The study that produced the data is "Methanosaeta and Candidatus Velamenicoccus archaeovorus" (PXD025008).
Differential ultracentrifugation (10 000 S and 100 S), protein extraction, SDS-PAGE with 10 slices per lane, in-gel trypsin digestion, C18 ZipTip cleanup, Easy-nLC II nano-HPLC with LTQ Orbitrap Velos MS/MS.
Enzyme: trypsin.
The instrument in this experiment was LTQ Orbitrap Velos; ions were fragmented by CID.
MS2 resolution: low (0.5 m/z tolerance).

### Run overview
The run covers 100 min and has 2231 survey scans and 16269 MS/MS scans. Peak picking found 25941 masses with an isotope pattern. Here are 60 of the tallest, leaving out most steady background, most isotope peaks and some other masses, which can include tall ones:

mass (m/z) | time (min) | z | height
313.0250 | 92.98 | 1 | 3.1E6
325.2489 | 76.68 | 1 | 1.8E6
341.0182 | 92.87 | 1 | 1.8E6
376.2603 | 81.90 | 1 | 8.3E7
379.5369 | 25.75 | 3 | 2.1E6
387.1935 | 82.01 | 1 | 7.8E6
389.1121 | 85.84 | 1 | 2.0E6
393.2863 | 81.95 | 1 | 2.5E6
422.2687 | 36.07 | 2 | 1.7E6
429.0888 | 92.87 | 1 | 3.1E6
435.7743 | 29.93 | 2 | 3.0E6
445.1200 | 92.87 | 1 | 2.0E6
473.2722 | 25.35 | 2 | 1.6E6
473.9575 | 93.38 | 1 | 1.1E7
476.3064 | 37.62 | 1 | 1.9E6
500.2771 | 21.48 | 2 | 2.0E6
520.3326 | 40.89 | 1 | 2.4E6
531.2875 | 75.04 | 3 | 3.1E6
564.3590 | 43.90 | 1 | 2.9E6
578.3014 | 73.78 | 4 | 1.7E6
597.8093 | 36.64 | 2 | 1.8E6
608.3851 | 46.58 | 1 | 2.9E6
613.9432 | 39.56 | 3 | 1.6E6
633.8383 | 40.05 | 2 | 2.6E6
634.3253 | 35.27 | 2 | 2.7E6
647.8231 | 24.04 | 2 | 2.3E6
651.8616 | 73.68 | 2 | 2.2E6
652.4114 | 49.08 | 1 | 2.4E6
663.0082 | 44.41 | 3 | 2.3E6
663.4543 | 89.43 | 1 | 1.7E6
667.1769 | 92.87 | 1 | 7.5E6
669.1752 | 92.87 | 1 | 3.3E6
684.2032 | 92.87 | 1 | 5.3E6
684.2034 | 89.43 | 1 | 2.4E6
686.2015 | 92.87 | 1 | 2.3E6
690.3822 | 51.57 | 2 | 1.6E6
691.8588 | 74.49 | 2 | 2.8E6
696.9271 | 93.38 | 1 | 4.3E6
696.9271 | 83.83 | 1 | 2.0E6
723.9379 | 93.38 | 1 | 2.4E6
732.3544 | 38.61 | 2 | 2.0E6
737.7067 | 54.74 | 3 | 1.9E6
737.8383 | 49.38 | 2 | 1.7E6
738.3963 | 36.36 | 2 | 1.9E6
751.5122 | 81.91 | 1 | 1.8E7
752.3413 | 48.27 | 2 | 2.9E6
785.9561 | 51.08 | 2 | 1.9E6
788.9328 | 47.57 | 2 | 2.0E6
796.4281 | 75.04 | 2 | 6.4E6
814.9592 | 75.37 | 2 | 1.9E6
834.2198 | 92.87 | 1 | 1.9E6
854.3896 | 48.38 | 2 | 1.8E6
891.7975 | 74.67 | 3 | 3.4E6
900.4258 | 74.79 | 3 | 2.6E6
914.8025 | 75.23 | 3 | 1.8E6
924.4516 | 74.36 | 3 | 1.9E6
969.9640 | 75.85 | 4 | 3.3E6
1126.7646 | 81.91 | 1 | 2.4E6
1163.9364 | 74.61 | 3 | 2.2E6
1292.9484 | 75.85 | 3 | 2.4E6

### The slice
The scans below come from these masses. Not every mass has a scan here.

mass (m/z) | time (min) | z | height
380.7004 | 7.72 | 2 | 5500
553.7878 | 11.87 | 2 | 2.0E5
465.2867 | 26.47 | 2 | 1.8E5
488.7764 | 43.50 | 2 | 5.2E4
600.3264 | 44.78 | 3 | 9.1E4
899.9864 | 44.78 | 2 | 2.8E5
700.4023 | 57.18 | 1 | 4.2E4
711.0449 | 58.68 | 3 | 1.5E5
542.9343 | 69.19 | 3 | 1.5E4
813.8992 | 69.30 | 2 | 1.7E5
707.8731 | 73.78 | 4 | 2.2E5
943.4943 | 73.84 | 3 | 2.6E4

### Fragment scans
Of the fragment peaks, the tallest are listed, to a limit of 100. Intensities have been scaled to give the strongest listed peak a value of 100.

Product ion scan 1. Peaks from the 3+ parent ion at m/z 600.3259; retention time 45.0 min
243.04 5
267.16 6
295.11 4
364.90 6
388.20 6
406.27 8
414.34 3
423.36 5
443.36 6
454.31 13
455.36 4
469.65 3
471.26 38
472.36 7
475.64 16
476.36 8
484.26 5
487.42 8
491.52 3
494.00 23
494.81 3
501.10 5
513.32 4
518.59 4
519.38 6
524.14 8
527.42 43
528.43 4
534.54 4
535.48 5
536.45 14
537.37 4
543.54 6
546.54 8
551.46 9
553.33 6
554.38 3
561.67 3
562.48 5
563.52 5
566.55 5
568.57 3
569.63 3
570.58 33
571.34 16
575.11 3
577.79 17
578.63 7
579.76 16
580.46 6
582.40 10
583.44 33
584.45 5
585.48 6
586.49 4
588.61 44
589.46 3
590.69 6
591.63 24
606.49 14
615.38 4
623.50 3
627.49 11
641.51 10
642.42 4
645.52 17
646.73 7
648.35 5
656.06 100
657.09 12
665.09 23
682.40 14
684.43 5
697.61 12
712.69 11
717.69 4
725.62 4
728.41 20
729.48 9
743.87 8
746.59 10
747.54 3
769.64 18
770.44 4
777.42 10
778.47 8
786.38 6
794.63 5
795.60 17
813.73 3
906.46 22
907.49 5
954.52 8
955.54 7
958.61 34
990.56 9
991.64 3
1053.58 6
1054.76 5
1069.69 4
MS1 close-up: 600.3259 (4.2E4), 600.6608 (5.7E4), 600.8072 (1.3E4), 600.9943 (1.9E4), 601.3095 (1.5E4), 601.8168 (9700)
Best candidate: SGVNIVASPEVTGTVNVR
Confidence: confident
Identified fragments: 487.42 (y(4)), 588.61 (y(5)), 645.52 (y(6)), 746.59 (y(7)), 536.45 (y(10)²⁺), 579.76 (y(11)²⁺), 665.09 (y(13)²⁺), 471.26 (b(5)), 570.58 (b(6)), 641.51 (b(7)), 954.52 (b(10)), 527.42 (b(11)²⁺), 577.79 (b(12)²⁺), 627.49 (y(6)-H2O), 656.06 (y(13)-H2O²⁺), 712.69 (y(14)-H2O²⁺), 454.31 (b(5)-NH3), 623.50 (b(7)-H2O), 697.61 (b(15)-H2O²⁺), 606.49 (b(13)²⁺ or y(12)-H2O²⁺), 728.41 (b(8) or y(7)-H2O), 455.36 (b(5)-NH3 13C), 472.36 (b(5) 13C), 589.46 (y(5) 13C), 642.42 (b(7) 13C), 747.54 (y(7) 13C)

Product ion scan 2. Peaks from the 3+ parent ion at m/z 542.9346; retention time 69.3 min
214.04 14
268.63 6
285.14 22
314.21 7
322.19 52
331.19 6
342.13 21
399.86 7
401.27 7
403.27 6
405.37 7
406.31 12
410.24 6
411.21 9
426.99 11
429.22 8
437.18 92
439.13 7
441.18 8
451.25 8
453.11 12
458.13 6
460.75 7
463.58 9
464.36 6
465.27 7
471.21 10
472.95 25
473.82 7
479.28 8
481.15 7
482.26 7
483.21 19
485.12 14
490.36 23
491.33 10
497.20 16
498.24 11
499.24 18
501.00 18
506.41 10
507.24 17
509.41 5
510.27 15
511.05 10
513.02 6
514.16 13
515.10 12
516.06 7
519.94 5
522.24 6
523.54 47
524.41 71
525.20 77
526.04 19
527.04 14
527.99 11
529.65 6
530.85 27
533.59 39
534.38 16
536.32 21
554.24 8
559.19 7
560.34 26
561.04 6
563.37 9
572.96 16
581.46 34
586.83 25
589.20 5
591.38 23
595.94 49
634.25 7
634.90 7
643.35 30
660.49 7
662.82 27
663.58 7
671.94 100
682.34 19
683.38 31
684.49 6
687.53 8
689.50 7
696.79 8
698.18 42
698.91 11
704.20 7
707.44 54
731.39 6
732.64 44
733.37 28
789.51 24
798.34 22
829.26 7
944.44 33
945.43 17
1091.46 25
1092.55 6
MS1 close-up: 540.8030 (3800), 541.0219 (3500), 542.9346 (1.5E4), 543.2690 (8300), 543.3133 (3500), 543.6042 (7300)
Best candidate: GGVAGPAATFDFVDFR
Confidence: confident
Identified fragments: 322.19 (y(2)), 437.18 (y(3)), 536.32 (y(4)), 268.63 (y(4)²⁺), 683.38 (y(5)), 798.34 (y(6)), 945.43 (y(7)), 523.54 (y(8)²⁺), 559.19 (y(9)²⁺), 643.35 (y(11)²⁺), 671.94 (y(12)²⁺), 707.44 (y(13)²⁺), 214.04 (b(3)), 285.14 (b(4)), 342.13 (b(5)), 439.13 (b(6)), 510.27 (b(7)), 682.34 (b(9)), 944.44 (b(11)), 472.95 (b(11)²⁺), 1091.46 (b(12)), 595.94 (b(13)²⁺), 406.31 (b(10)-H2O²⁺), 314.21 (a(5)), 411.21 (a(6)), 684.49 (y(5) 13C), 1092.55 (b(12) 13C)

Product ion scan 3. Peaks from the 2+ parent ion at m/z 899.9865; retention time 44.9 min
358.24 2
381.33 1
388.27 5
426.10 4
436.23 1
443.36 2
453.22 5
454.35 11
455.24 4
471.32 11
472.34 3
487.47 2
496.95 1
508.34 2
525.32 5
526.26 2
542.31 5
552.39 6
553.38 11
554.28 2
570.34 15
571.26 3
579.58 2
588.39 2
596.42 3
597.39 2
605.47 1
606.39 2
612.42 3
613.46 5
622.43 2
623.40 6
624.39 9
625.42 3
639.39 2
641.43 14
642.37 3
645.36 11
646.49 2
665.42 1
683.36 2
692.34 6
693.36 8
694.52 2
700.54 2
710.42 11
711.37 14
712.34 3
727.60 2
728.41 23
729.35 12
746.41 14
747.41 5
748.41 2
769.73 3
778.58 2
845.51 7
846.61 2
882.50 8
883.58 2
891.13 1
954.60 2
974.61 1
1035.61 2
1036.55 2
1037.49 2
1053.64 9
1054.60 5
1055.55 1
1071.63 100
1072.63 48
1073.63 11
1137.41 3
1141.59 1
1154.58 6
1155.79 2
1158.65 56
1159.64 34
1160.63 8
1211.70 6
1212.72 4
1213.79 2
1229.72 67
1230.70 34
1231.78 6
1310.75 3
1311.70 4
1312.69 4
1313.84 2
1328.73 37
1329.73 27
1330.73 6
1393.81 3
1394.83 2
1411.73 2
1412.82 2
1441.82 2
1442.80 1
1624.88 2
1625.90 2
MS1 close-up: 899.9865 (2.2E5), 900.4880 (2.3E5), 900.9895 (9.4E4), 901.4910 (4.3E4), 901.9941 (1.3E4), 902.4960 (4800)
The same neutral mass as scan 1, in a different charge state and at about the same time. The peaks in common include scan 1's b(5), b(6), b(7), y(4), y(5), y(6) and y(7).
Best candidate: SGVNIVASPEVTGTVNVR
Confidence: confident
Identified fragments: 388.27 (y(3)), 487.47 (y(4)), 588.39 (y(5)), 645.36 (y(6)), 746.41 (y(7)), 845.51 (y(8)), 1071.63 (y(10)), 1158.65 (y(11)), 1229.72 (y(12)), 1328.73 (y(13)), 1441.82 (y(14)), 778.58 (y(15)²⁺), 358.24 (b(4)), 471.32 (b(5)), 570.34 (b(6)), 641.43 (b(7)), 728.41 (b(8)), 1053.64 (b(11)), 1154.58 (b(12)), 1312.69 (b(14)), 1411.73 (b(15)), 1624.88 (b(17)), 1310.75 (y(13)-H2O), 1311.70 (y(13)-NH3), 453.22 (b(5)-H2O), 454.35 (b(5)-NH3), 552.39 (b(6)-H2O), 553.38 (b(6)-NH3), 623.40 (b(7)-H2O), 624.39 (b(7)-NH3), 710.42 (b(8)-H2O), 711.37 (b(8)-NH3), 1035.61 (b(11)-H2O), 1393.81 (b(15)-H2O), 443.36 (a(5)), 542.31 (a(6)), 613.46 (a(7)), 455.24 (b(5)-NH3 13C), 472.34 (b(5) 13C), 554.28 (b(6)-NH3 13C), 625.42 (b(7)-NH3 13C), 642.37 (b(7) 13C), 646.49 (y(6) 13C), 712.34 (b(8)-NH3 13C), 729.35 (b(8) 13C), 747.41 (y(7) 13C), 846.61 (y(8) 13C), 1072.63 (y(10) 13C), 1159.64 (y(11) 13C), 1230.70 (y(12) 13C), 1313.84 (b(14) 13C), 1329.73 (y(13) 13C), 1412.82 (b(15) 13C), 1442.80 (y(14) 13C), 1625.90 (b(17) 13C)

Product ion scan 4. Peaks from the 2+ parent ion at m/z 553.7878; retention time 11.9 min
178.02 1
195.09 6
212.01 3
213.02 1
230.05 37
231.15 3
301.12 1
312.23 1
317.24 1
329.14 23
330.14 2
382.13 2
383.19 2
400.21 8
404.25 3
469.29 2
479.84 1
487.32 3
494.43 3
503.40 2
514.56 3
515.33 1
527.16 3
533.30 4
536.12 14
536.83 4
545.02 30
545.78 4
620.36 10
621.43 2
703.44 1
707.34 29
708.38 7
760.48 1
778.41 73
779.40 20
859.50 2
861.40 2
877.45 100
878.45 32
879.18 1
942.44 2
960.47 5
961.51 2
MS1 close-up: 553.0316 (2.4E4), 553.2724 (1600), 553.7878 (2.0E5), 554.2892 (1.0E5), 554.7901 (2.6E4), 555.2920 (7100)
Best candidate: TQVASSESAVK
Confidence: confident
Identified fragments: 317.24 (y(3)), 404.25 (y(4)), 533.30 (y(5)), 620.36 (y(6)), 707.34 (y(7)), 778.41 (y(8)), 877.45 (y(9)), 230.05 (b(2)), 329.14 (b(3)), 400.21 (b(4)), 487.32 (b(5)), 861.40 (b(9)), 960.47 (b(10)), 494.43 (y(10)-H2O²⁺), 212.01 (b(2)-H2O), 382.13 (b(4)-H2O), 942.44 (b(10)-H2O), 545.02 (p-H2O²⁺), 621.43 (y(6) 13C), 708.38 (y(7) 13C), 779.40 (y(8) 13C), 878.45 (y(9) 13C), 961.51 (b(10) 13C)

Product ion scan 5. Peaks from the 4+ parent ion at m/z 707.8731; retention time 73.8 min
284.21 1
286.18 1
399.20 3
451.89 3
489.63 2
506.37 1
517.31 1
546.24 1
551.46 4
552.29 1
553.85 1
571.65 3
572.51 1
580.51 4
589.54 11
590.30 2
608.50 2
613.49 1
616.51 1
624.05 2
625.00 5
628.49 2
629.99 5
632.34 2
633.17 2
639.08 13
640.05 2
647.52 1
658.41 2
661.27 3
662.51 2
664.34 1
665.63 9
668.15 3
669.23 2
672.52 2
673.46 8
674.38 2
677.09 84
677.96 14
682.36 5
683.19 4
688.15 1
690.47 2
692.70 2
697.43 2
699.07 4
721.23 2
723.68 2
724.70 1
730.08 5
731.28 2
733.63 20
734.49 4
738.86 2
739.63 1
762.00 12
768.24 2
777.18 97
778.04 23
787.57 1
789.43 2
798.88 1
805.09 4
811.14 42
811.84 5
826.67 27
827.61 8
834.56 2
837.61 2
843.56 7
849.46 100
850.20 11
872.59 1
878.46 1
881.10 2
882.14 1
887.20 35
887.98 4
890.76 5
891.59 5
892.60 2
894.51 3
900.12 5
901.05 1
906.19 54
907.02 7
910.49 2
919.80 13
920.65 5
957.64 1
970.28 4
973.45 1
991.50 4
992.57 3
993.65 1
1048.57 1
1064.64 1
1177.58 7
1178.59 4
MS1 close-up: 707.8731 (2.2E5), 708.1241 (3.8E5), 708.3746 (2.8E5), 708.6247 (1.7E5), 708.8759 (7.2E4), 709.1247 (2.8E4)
Best candidate: LGIDFDKTTGEVSLPINASFDKVFSK
Confidence: confident
Identified fragments: 608.50 (y(5)), 677.09 (y(12)²⁺), 733.63 (y(13)²⁺), 777.18 (y(14)²⁺), 826.67 (y(15)²⁺), 919.80 (y(17)²⁺), 970.28 (y(18)²⁺), 762.00 (y(21)³⁺), 811.14 (y(22)³⁺), 849.46 (y(23)³⁺), 887.20 (y(24)³⁺), 906.19 (y(25)³⁺), 399.20 (b(4)), 661.27 (b(6)), 991.50 (b(9)), 1177.58 (b(11)), 589.54 (b(11)²⁺), 639.08 (b(12)²⁺), 682.36 (b(13)²⁺), 738.86 (b(14)²⁺), 992.57 (b(9) 13C), 1178.59 (b(11) 13C)

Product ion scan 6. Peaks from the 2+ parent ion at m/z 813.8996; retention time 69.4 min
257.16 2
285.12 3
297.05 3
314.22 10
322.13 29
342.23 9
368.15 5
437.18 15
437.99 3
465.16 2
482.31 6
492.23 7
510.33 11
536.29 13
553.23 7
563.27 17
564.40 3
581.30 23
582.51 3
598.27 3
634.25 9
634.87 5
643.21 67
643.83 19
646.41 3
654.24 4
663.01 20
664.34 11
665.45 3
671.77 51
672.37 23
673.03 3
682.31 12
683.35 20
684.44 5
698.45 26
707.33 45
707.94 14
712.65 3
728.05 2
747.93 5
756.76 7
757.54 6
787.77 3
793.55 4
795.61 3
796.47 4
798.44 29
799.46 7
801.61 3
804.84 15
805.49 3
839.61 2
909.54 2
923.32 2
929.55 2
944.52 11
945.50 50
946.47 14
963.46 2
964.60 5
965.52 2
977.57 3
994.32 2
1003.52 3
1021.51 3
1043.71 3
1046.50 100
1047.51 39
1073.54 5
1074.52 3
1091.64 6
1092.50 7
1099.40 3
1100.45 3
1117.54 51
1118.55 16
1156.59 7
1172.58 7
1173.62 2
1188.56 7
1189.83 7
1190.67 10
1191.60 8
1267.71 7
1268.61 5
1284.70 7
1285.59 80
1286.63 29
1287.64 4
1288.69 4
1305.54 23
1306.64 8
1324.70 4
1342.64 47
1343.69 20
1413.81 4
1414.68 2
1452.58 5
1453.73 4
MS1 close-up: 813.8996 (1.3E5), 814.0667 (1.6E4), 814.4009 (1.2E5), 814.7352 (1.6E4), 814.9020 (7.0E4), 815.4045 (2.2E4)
The same neutral mass as scan 2, at another charge and at about the same time. The peaks in common include that scan's y(3), y(4), y(5), y(6), y(7), y(11)²⁺, y(12)²⁺ and y(13)²⁺.
Best candidate: GGVAGPAATFDFVDFR
Confidence: confident
Identified fragments: 322.13 (y(2)), 437.18 (y(3)), 536.29 (y(4)), 683.35 (y(5)), 798.44 (y(6)), 945.50 (y(7)), 1046.50 (y(8)), 1117.54 (y(9)), 1188.56 (y(10)), 1285.59 (y(11)), 643.21 (y(11)²⁺), 1342.64 (y(12)), 671.77 (y(12)²⁺), 1413.81 (y(13)), 707.33 (y(13)²⁺), 285.12 (b(4)), 342.23 (b(5)), 510.33 (b(7)), 581.30 (b(8)), 682.31 (b(9)), 944.52 (b(11)), 1091.64 (b(12)), 1190.67 (b(13)), 1305.54 (b(14)), 1452.58 (b(15)), 1324.70 (y(12)-H2O), 663.01 (y(12)-H2O²⁺), 698.45 (y(13)-H2O²⁺), 492.23 (b(7)-H2O), 563.27 (b(8)-H2O), 664.34 (b(9)-H2O), 1073.54 (b(12)-H2O), 1172.58 (b(13)-H2O), 257.16 (a(4)), 314.22 (a(5)), 482.31 (a(7)), 804.84 (p-H2O²⁺), 437.99 (y(3) 13C), 564.40 (b(8)-H2O 13C), 665.45 (b(9)-H2O 13C), 684.44 (y(5) 13C), 799.46 (y(6) 13C), 946.47 (y(7) 13C), 1047.51 (y(8) 13C), 1074.52 (b(12)-H2O 13C), 1118.55 (y(9) 13C), 1173.62 (b(13)-H2O 13C), 1191.60 (b(13) 13C), 1286.63 (y(11) 13C), 1306.64 (b(14) 13C), 1343.69 (y(12) 13C), 1414.68 (y(13) 13C), 1453.73 (b(15) 13C)

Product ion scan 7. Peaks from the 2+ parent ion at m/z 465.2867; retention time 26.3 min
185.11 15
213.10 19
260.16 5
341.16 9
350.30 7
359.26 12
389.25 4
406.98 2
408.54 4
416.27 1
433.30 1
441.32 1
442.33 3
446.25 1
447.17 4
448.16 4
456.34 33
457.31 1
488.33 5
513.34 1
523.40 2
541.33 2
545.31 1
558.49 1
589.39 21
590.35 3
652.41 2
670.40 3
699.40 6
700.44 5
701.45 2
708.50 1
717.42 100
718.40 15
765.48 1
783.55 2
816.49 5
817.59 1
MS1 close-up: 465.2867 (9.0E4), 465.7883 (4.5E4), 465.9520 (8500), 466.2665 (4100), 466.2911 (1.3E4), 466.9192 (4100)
Best candidate: IVQTVELK
Confidence: confident
Identified fragments: 260.16 (y(2)), 389.25 (y(3)), 488.33 (y(4)), 589.39 (y(5)), 717.42 (y(6)), 359.26 (y(6)²⁺), 816.49 (y(7)), 213.10 (b(2)), 341.16 (b(3)), 442.33 (b(4)), 541.33 (b(5)), 670.40 (b(6)), 699.40 (y(6)-H2O), 350.30 (y(6)-H2O²⁺), 185.11 (a(2)), 456.34 (p-H2O²⁺), 590.35 (y(5) 13C), 718.40 (y(6) 13C), 817.59 (y(7) 13C)

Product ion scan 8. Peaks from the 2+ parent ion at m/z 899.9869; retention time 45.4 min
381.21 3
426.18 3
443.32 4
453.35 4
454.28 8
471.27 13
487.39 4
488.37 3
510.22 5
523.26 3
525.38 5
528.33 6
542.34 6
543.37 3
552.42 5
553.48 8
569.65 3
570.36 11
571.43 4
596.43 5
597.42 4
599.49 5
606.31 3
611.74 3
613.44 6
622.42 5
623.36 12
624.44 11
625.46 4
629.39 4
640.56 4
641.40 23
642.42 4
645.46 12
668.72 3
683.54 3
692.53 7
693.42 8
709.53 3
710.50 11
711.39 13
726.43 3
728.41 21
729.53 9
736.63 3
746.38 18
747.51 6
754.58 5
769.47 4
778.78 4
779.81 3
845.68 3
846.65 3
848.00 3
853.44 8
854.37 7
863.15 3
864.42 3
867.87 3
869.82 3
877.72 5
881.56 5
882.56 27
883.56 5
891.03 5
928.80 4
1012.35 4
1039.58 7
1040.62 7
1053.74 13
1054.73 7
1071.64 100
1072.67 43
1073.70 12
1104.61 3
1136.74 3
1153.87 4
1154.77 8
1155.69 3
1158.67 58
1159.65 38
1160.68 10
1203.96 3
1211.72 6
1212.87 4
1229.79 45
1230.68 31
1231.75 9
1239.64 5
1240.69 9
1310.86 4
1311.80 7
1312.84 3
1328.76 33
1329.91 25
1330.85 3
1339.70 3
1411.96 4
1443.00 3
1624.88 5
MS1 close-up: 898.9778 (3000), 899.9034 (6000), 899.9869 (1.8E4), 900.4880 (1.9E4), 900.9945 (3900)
The same precursor as scan 3 and at about the same time. Recurring here: that scan's b(17), y(4), y(6), y(7), y(10), y(11), y(12) and y(13).
Best candidate: SGVNIVASPEVTGTVNVR
Confidence: confident
Identified fragments: 487.39 (y(4)), 645.46 (y(6)), 746.38 (y(7)), 1071.64 (y(10)), 1158.67 (y(11)), 1229.79 (y(12)), 1328.76 (y(13)), 471.27 (b(5)), 570.36 (b(6)), 641.40 (b(7)), 728.41 (b(8)), 1053.74 (b(11)), 1154.77 (b(12)), 1624.88 (b(17)), 1311.80 (y(13)-NH3), 453.35 (b(5)-H2O), 454.28 (b(5)-NH3), 552.42 (b(6)-H2O), 553.48 (b(6)-NH3), 623.36 (b(7)-H2O), 710.50 (b(8)-H2O), 711.39 (b(8)-NH3), 443.32 (a(5)), 542.34 (a(6)), 613.44 (a(7)), 891.03 (p-H2O²⁺), 642.42 (b(7) 13C), 729.53 (b(8) 13C), 747.51 (y(7) 13C), 1054.73 (b(11) 13C), 1072.67 (y(10) 13C), 1155.69 (b(12) 13C), 1159.65 (y(11) 13C), 1230.68 (y(12) 13C), 1329.91 (y(13) 13C)

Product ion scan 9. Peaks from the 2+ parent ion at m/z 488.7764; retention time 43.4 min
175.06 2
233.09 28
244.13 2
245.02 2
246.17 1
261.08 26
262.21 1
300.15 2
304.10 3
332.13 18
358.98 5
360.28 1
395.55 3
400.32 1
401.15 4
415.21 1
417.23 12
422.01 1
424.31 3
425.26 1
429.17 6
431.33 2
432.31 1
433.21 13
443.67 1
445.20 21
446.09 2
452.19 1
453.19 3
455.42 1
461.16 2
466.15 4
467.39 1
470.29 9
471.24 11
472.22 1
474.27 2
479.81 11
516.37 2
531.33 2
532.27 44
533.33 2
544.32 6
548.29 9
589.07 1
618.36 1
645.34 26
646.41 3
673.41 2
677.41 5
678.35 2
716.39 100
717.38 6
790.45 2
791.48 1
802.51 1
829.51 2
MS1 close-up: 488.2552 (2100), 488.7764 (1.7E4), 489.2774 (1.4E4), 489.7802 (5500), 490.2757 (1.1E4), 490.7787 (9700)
Best candidate: FLAIVEER
Confidence: confident
Identified fragments: 175.06 (y(1)), 433.21 (y(3)), 532.27 (y(4)), 645.34 (y(5)), 716.39 (y(6)), 261.08 (b(2)), 332.13 (b(3)), 445.20 (b(4)), 544.32 (b(5)), 673.41 (b(6)), 244.13 (b(2)-NH3), 233.09 (a(2)), 417.23 (a(4)), 479.81 (p-H2O²⁺), 446.09 (b(4) 13C), 533.33 (y(4) 13C), 646.41 (y(5) 13C), 717.38 (y(6) 13C)

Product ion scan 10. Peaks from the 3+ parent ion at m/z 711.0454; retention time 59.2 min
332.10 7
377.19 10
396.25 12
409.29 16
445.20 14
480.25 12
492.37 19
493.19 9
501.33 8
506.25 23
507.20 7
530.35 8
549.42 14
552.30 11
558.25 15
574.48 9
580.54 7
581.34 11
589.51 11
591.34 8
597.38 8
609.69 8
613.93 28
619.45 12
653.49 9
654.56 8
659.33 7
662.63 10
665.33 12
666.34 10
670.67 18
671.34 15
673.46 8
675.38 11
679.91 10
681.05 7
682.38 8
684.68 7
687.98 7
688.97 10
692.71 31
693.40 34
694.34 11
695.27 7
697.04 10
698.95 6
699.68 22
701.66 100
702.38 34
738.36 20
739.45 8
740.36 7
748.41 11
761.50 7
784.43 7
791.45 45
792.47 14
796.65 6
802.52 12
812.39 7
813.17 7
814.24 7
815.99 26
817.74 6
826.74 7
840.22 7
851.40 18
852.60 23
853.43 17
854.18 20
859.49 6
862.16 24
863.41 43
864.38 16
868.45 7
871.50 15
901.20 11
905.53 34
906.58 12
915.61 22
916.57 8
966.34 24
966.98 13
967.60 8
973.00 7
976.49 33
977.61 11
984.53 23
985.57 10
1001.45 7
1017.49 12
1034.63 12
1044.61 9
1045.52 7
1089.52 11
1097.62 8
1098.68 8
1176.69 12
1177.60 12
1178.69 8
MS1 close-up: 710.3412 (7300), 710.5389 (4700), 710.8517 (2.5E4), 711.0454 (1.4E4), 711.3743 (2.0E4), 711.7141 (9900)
Best candidate: GLMAKPSGEIIENPITASFR
Confidence: confident
Identified fragments: 409.29 (y(3)), 480.25 (y(4)), 581.34 (y(5)), 791.45 (y(7)), 905.53 (y(8)), 1034.63 (y(9)), 574.48 (y(10)²⁺), 815.99 (y(15)²⁺), 915.61 (y(17)²⁺), 501.33 (b(5)), 871.50 (b(9)), 984.53 (b(10)), 1097.62 (b(11)), 549.42 (b(11)²⁺), 613.93 (b(12)²⁺), 826.74 (b(16)²⁺), 862.16 (b(17)²⁺), 1017.49 (y(9)-NH3), 792.47 (y(7) 13C), 906.58 (y(8) 13C), 985.57 (b(10) 13C)

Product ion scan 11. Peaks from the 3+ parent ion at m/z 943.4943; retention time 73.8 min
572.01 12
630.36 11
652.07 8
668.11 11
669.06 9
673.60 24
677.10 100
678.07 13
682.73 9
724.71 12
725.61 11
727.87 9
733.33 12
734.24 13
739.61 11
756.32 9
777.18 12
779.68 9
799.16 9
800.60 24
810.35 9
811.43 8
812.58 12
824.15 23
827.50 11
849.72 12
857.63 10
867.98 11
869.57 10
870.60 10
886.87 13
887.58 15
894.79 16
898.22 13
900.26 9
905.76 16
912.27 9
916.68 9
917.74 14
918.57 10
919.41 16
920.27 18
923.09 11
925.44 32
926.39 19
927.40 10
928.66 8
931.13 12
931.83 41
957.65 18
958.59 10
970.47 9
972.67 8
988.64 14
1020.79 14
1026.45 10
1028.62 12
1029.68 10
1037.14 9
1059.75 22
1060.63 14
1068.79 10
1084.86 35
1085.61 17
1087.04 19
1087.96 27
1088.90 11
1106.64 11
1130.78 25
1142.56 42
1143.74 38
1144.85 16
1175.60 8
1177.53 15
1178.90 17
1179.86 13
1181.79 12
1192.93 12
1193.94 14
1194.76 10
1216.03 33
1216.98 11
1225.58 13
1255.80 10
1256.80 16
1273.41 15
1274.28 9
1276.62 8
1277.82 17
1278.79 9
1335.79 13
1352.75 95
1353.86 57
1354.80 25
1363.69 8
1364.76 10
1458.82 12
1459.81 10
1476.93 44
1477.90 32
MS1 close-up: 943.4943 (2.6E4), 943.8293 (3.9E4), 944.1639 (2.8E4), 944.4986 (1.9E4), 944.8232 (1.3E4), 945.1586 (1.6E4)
The same neutral mass as scan 5, in a different charge state and at about the same time. The peaks in common include that scan's b(11), b(13)²⁺, y(12)²⁺ and y(14)²⁺.
Best candidate: LGIDFDKTTGEVSLPINASFDKVFSK
Confidence: confident
Identified fragments: 870.60 (y(7)), 957.65 (y(8)), 1028.62 (y(9)), 1142.56 (y(10)), 1255.80 (y(11)), 1352.75 (y(12)), 677.10 (y(12)²⁺), 777.18 (y(14)²⁺), 1020.79 (y(19)²⁺), 1084.86 (y(20)²⁺), 1216.03 (y(22)²⁺), 1273.41 (y(23)²⁺), 1177.53 (b(11)), 1276.62 (b(12)), 1363.69 (b(13)), 682.73 (b(13)²⁺), 1476.93 (b(14)), 958.59 (y(8) 13C), 1143.74 (y(10) 13C), 1353.86 (y(12) 13C), 1477.90 (b(14) 13C)

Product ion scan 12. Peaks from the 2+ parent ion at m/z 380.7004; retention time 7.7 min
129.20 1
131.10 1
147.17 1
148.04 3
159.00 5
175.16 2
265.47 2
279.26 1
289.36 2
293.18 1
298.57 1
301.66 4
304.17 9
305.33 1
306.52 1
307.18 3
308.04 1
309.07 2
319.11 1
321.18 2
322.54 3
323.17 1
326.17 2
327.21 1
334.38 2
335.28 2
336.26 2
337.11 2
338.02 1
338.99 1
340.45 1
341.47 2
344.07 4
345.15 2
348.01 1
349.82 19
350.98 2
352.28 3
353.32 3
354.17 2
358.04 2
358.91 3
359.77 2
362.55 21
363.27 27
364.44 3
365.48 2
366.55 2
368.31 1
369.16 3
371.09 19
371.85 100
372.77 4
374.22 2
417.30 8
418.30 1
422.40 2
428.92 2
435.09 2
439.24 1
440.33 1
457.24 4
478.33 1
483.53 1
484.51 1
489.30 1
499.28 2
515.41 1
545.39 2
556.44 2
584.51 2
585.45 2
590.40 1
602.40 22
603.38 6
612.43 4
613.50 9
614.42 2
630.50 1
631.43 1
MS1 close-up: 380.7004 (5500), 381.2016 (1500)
Best candidate: GTGQIRE
Confidence: fairly confident
Identified fragments: 148.04 (y(1)), 304.17 (y(2)), 417.30 (y(3)), 545.39 (y(4)), 602.40 (y(5)), 159.00 (b(2)), 344.07 (b(4)), 457.24 (b(5)), 613.50 (b(6)), 371.85 (p-H2O²⁺), 418.30 (y(3) 13C), 603.38 (y(5) 13C), 614.42 (b(6) 13C)

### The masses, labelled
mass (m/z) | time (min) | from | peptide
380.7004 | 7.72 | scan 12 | GTGQIRE
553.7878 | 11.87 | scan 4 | TQVASSESAVK
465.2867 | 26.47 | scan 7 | IVQTVELK
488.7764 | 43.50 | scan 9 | FLAIVEER
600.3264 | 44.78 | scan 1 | SGVNIVASPEVTGTVNVR
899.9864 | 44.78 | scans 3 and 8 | SGVNIVASPEVTGTVNVR
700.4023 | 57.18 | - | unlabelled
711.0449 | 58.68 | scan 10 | GLMAKPSGEIIENPITASFR
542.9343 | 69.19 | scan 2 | GGVAGPAATFDFVDFR
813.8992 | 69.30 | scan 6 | GGVAGPAATFDFVDFR
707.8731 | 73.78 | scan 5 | LGIDFDKTTGEVSLPINASFDKVFSK
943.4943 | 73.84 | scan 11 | LGIDFDKTTGEVSLPINASFDKVFSK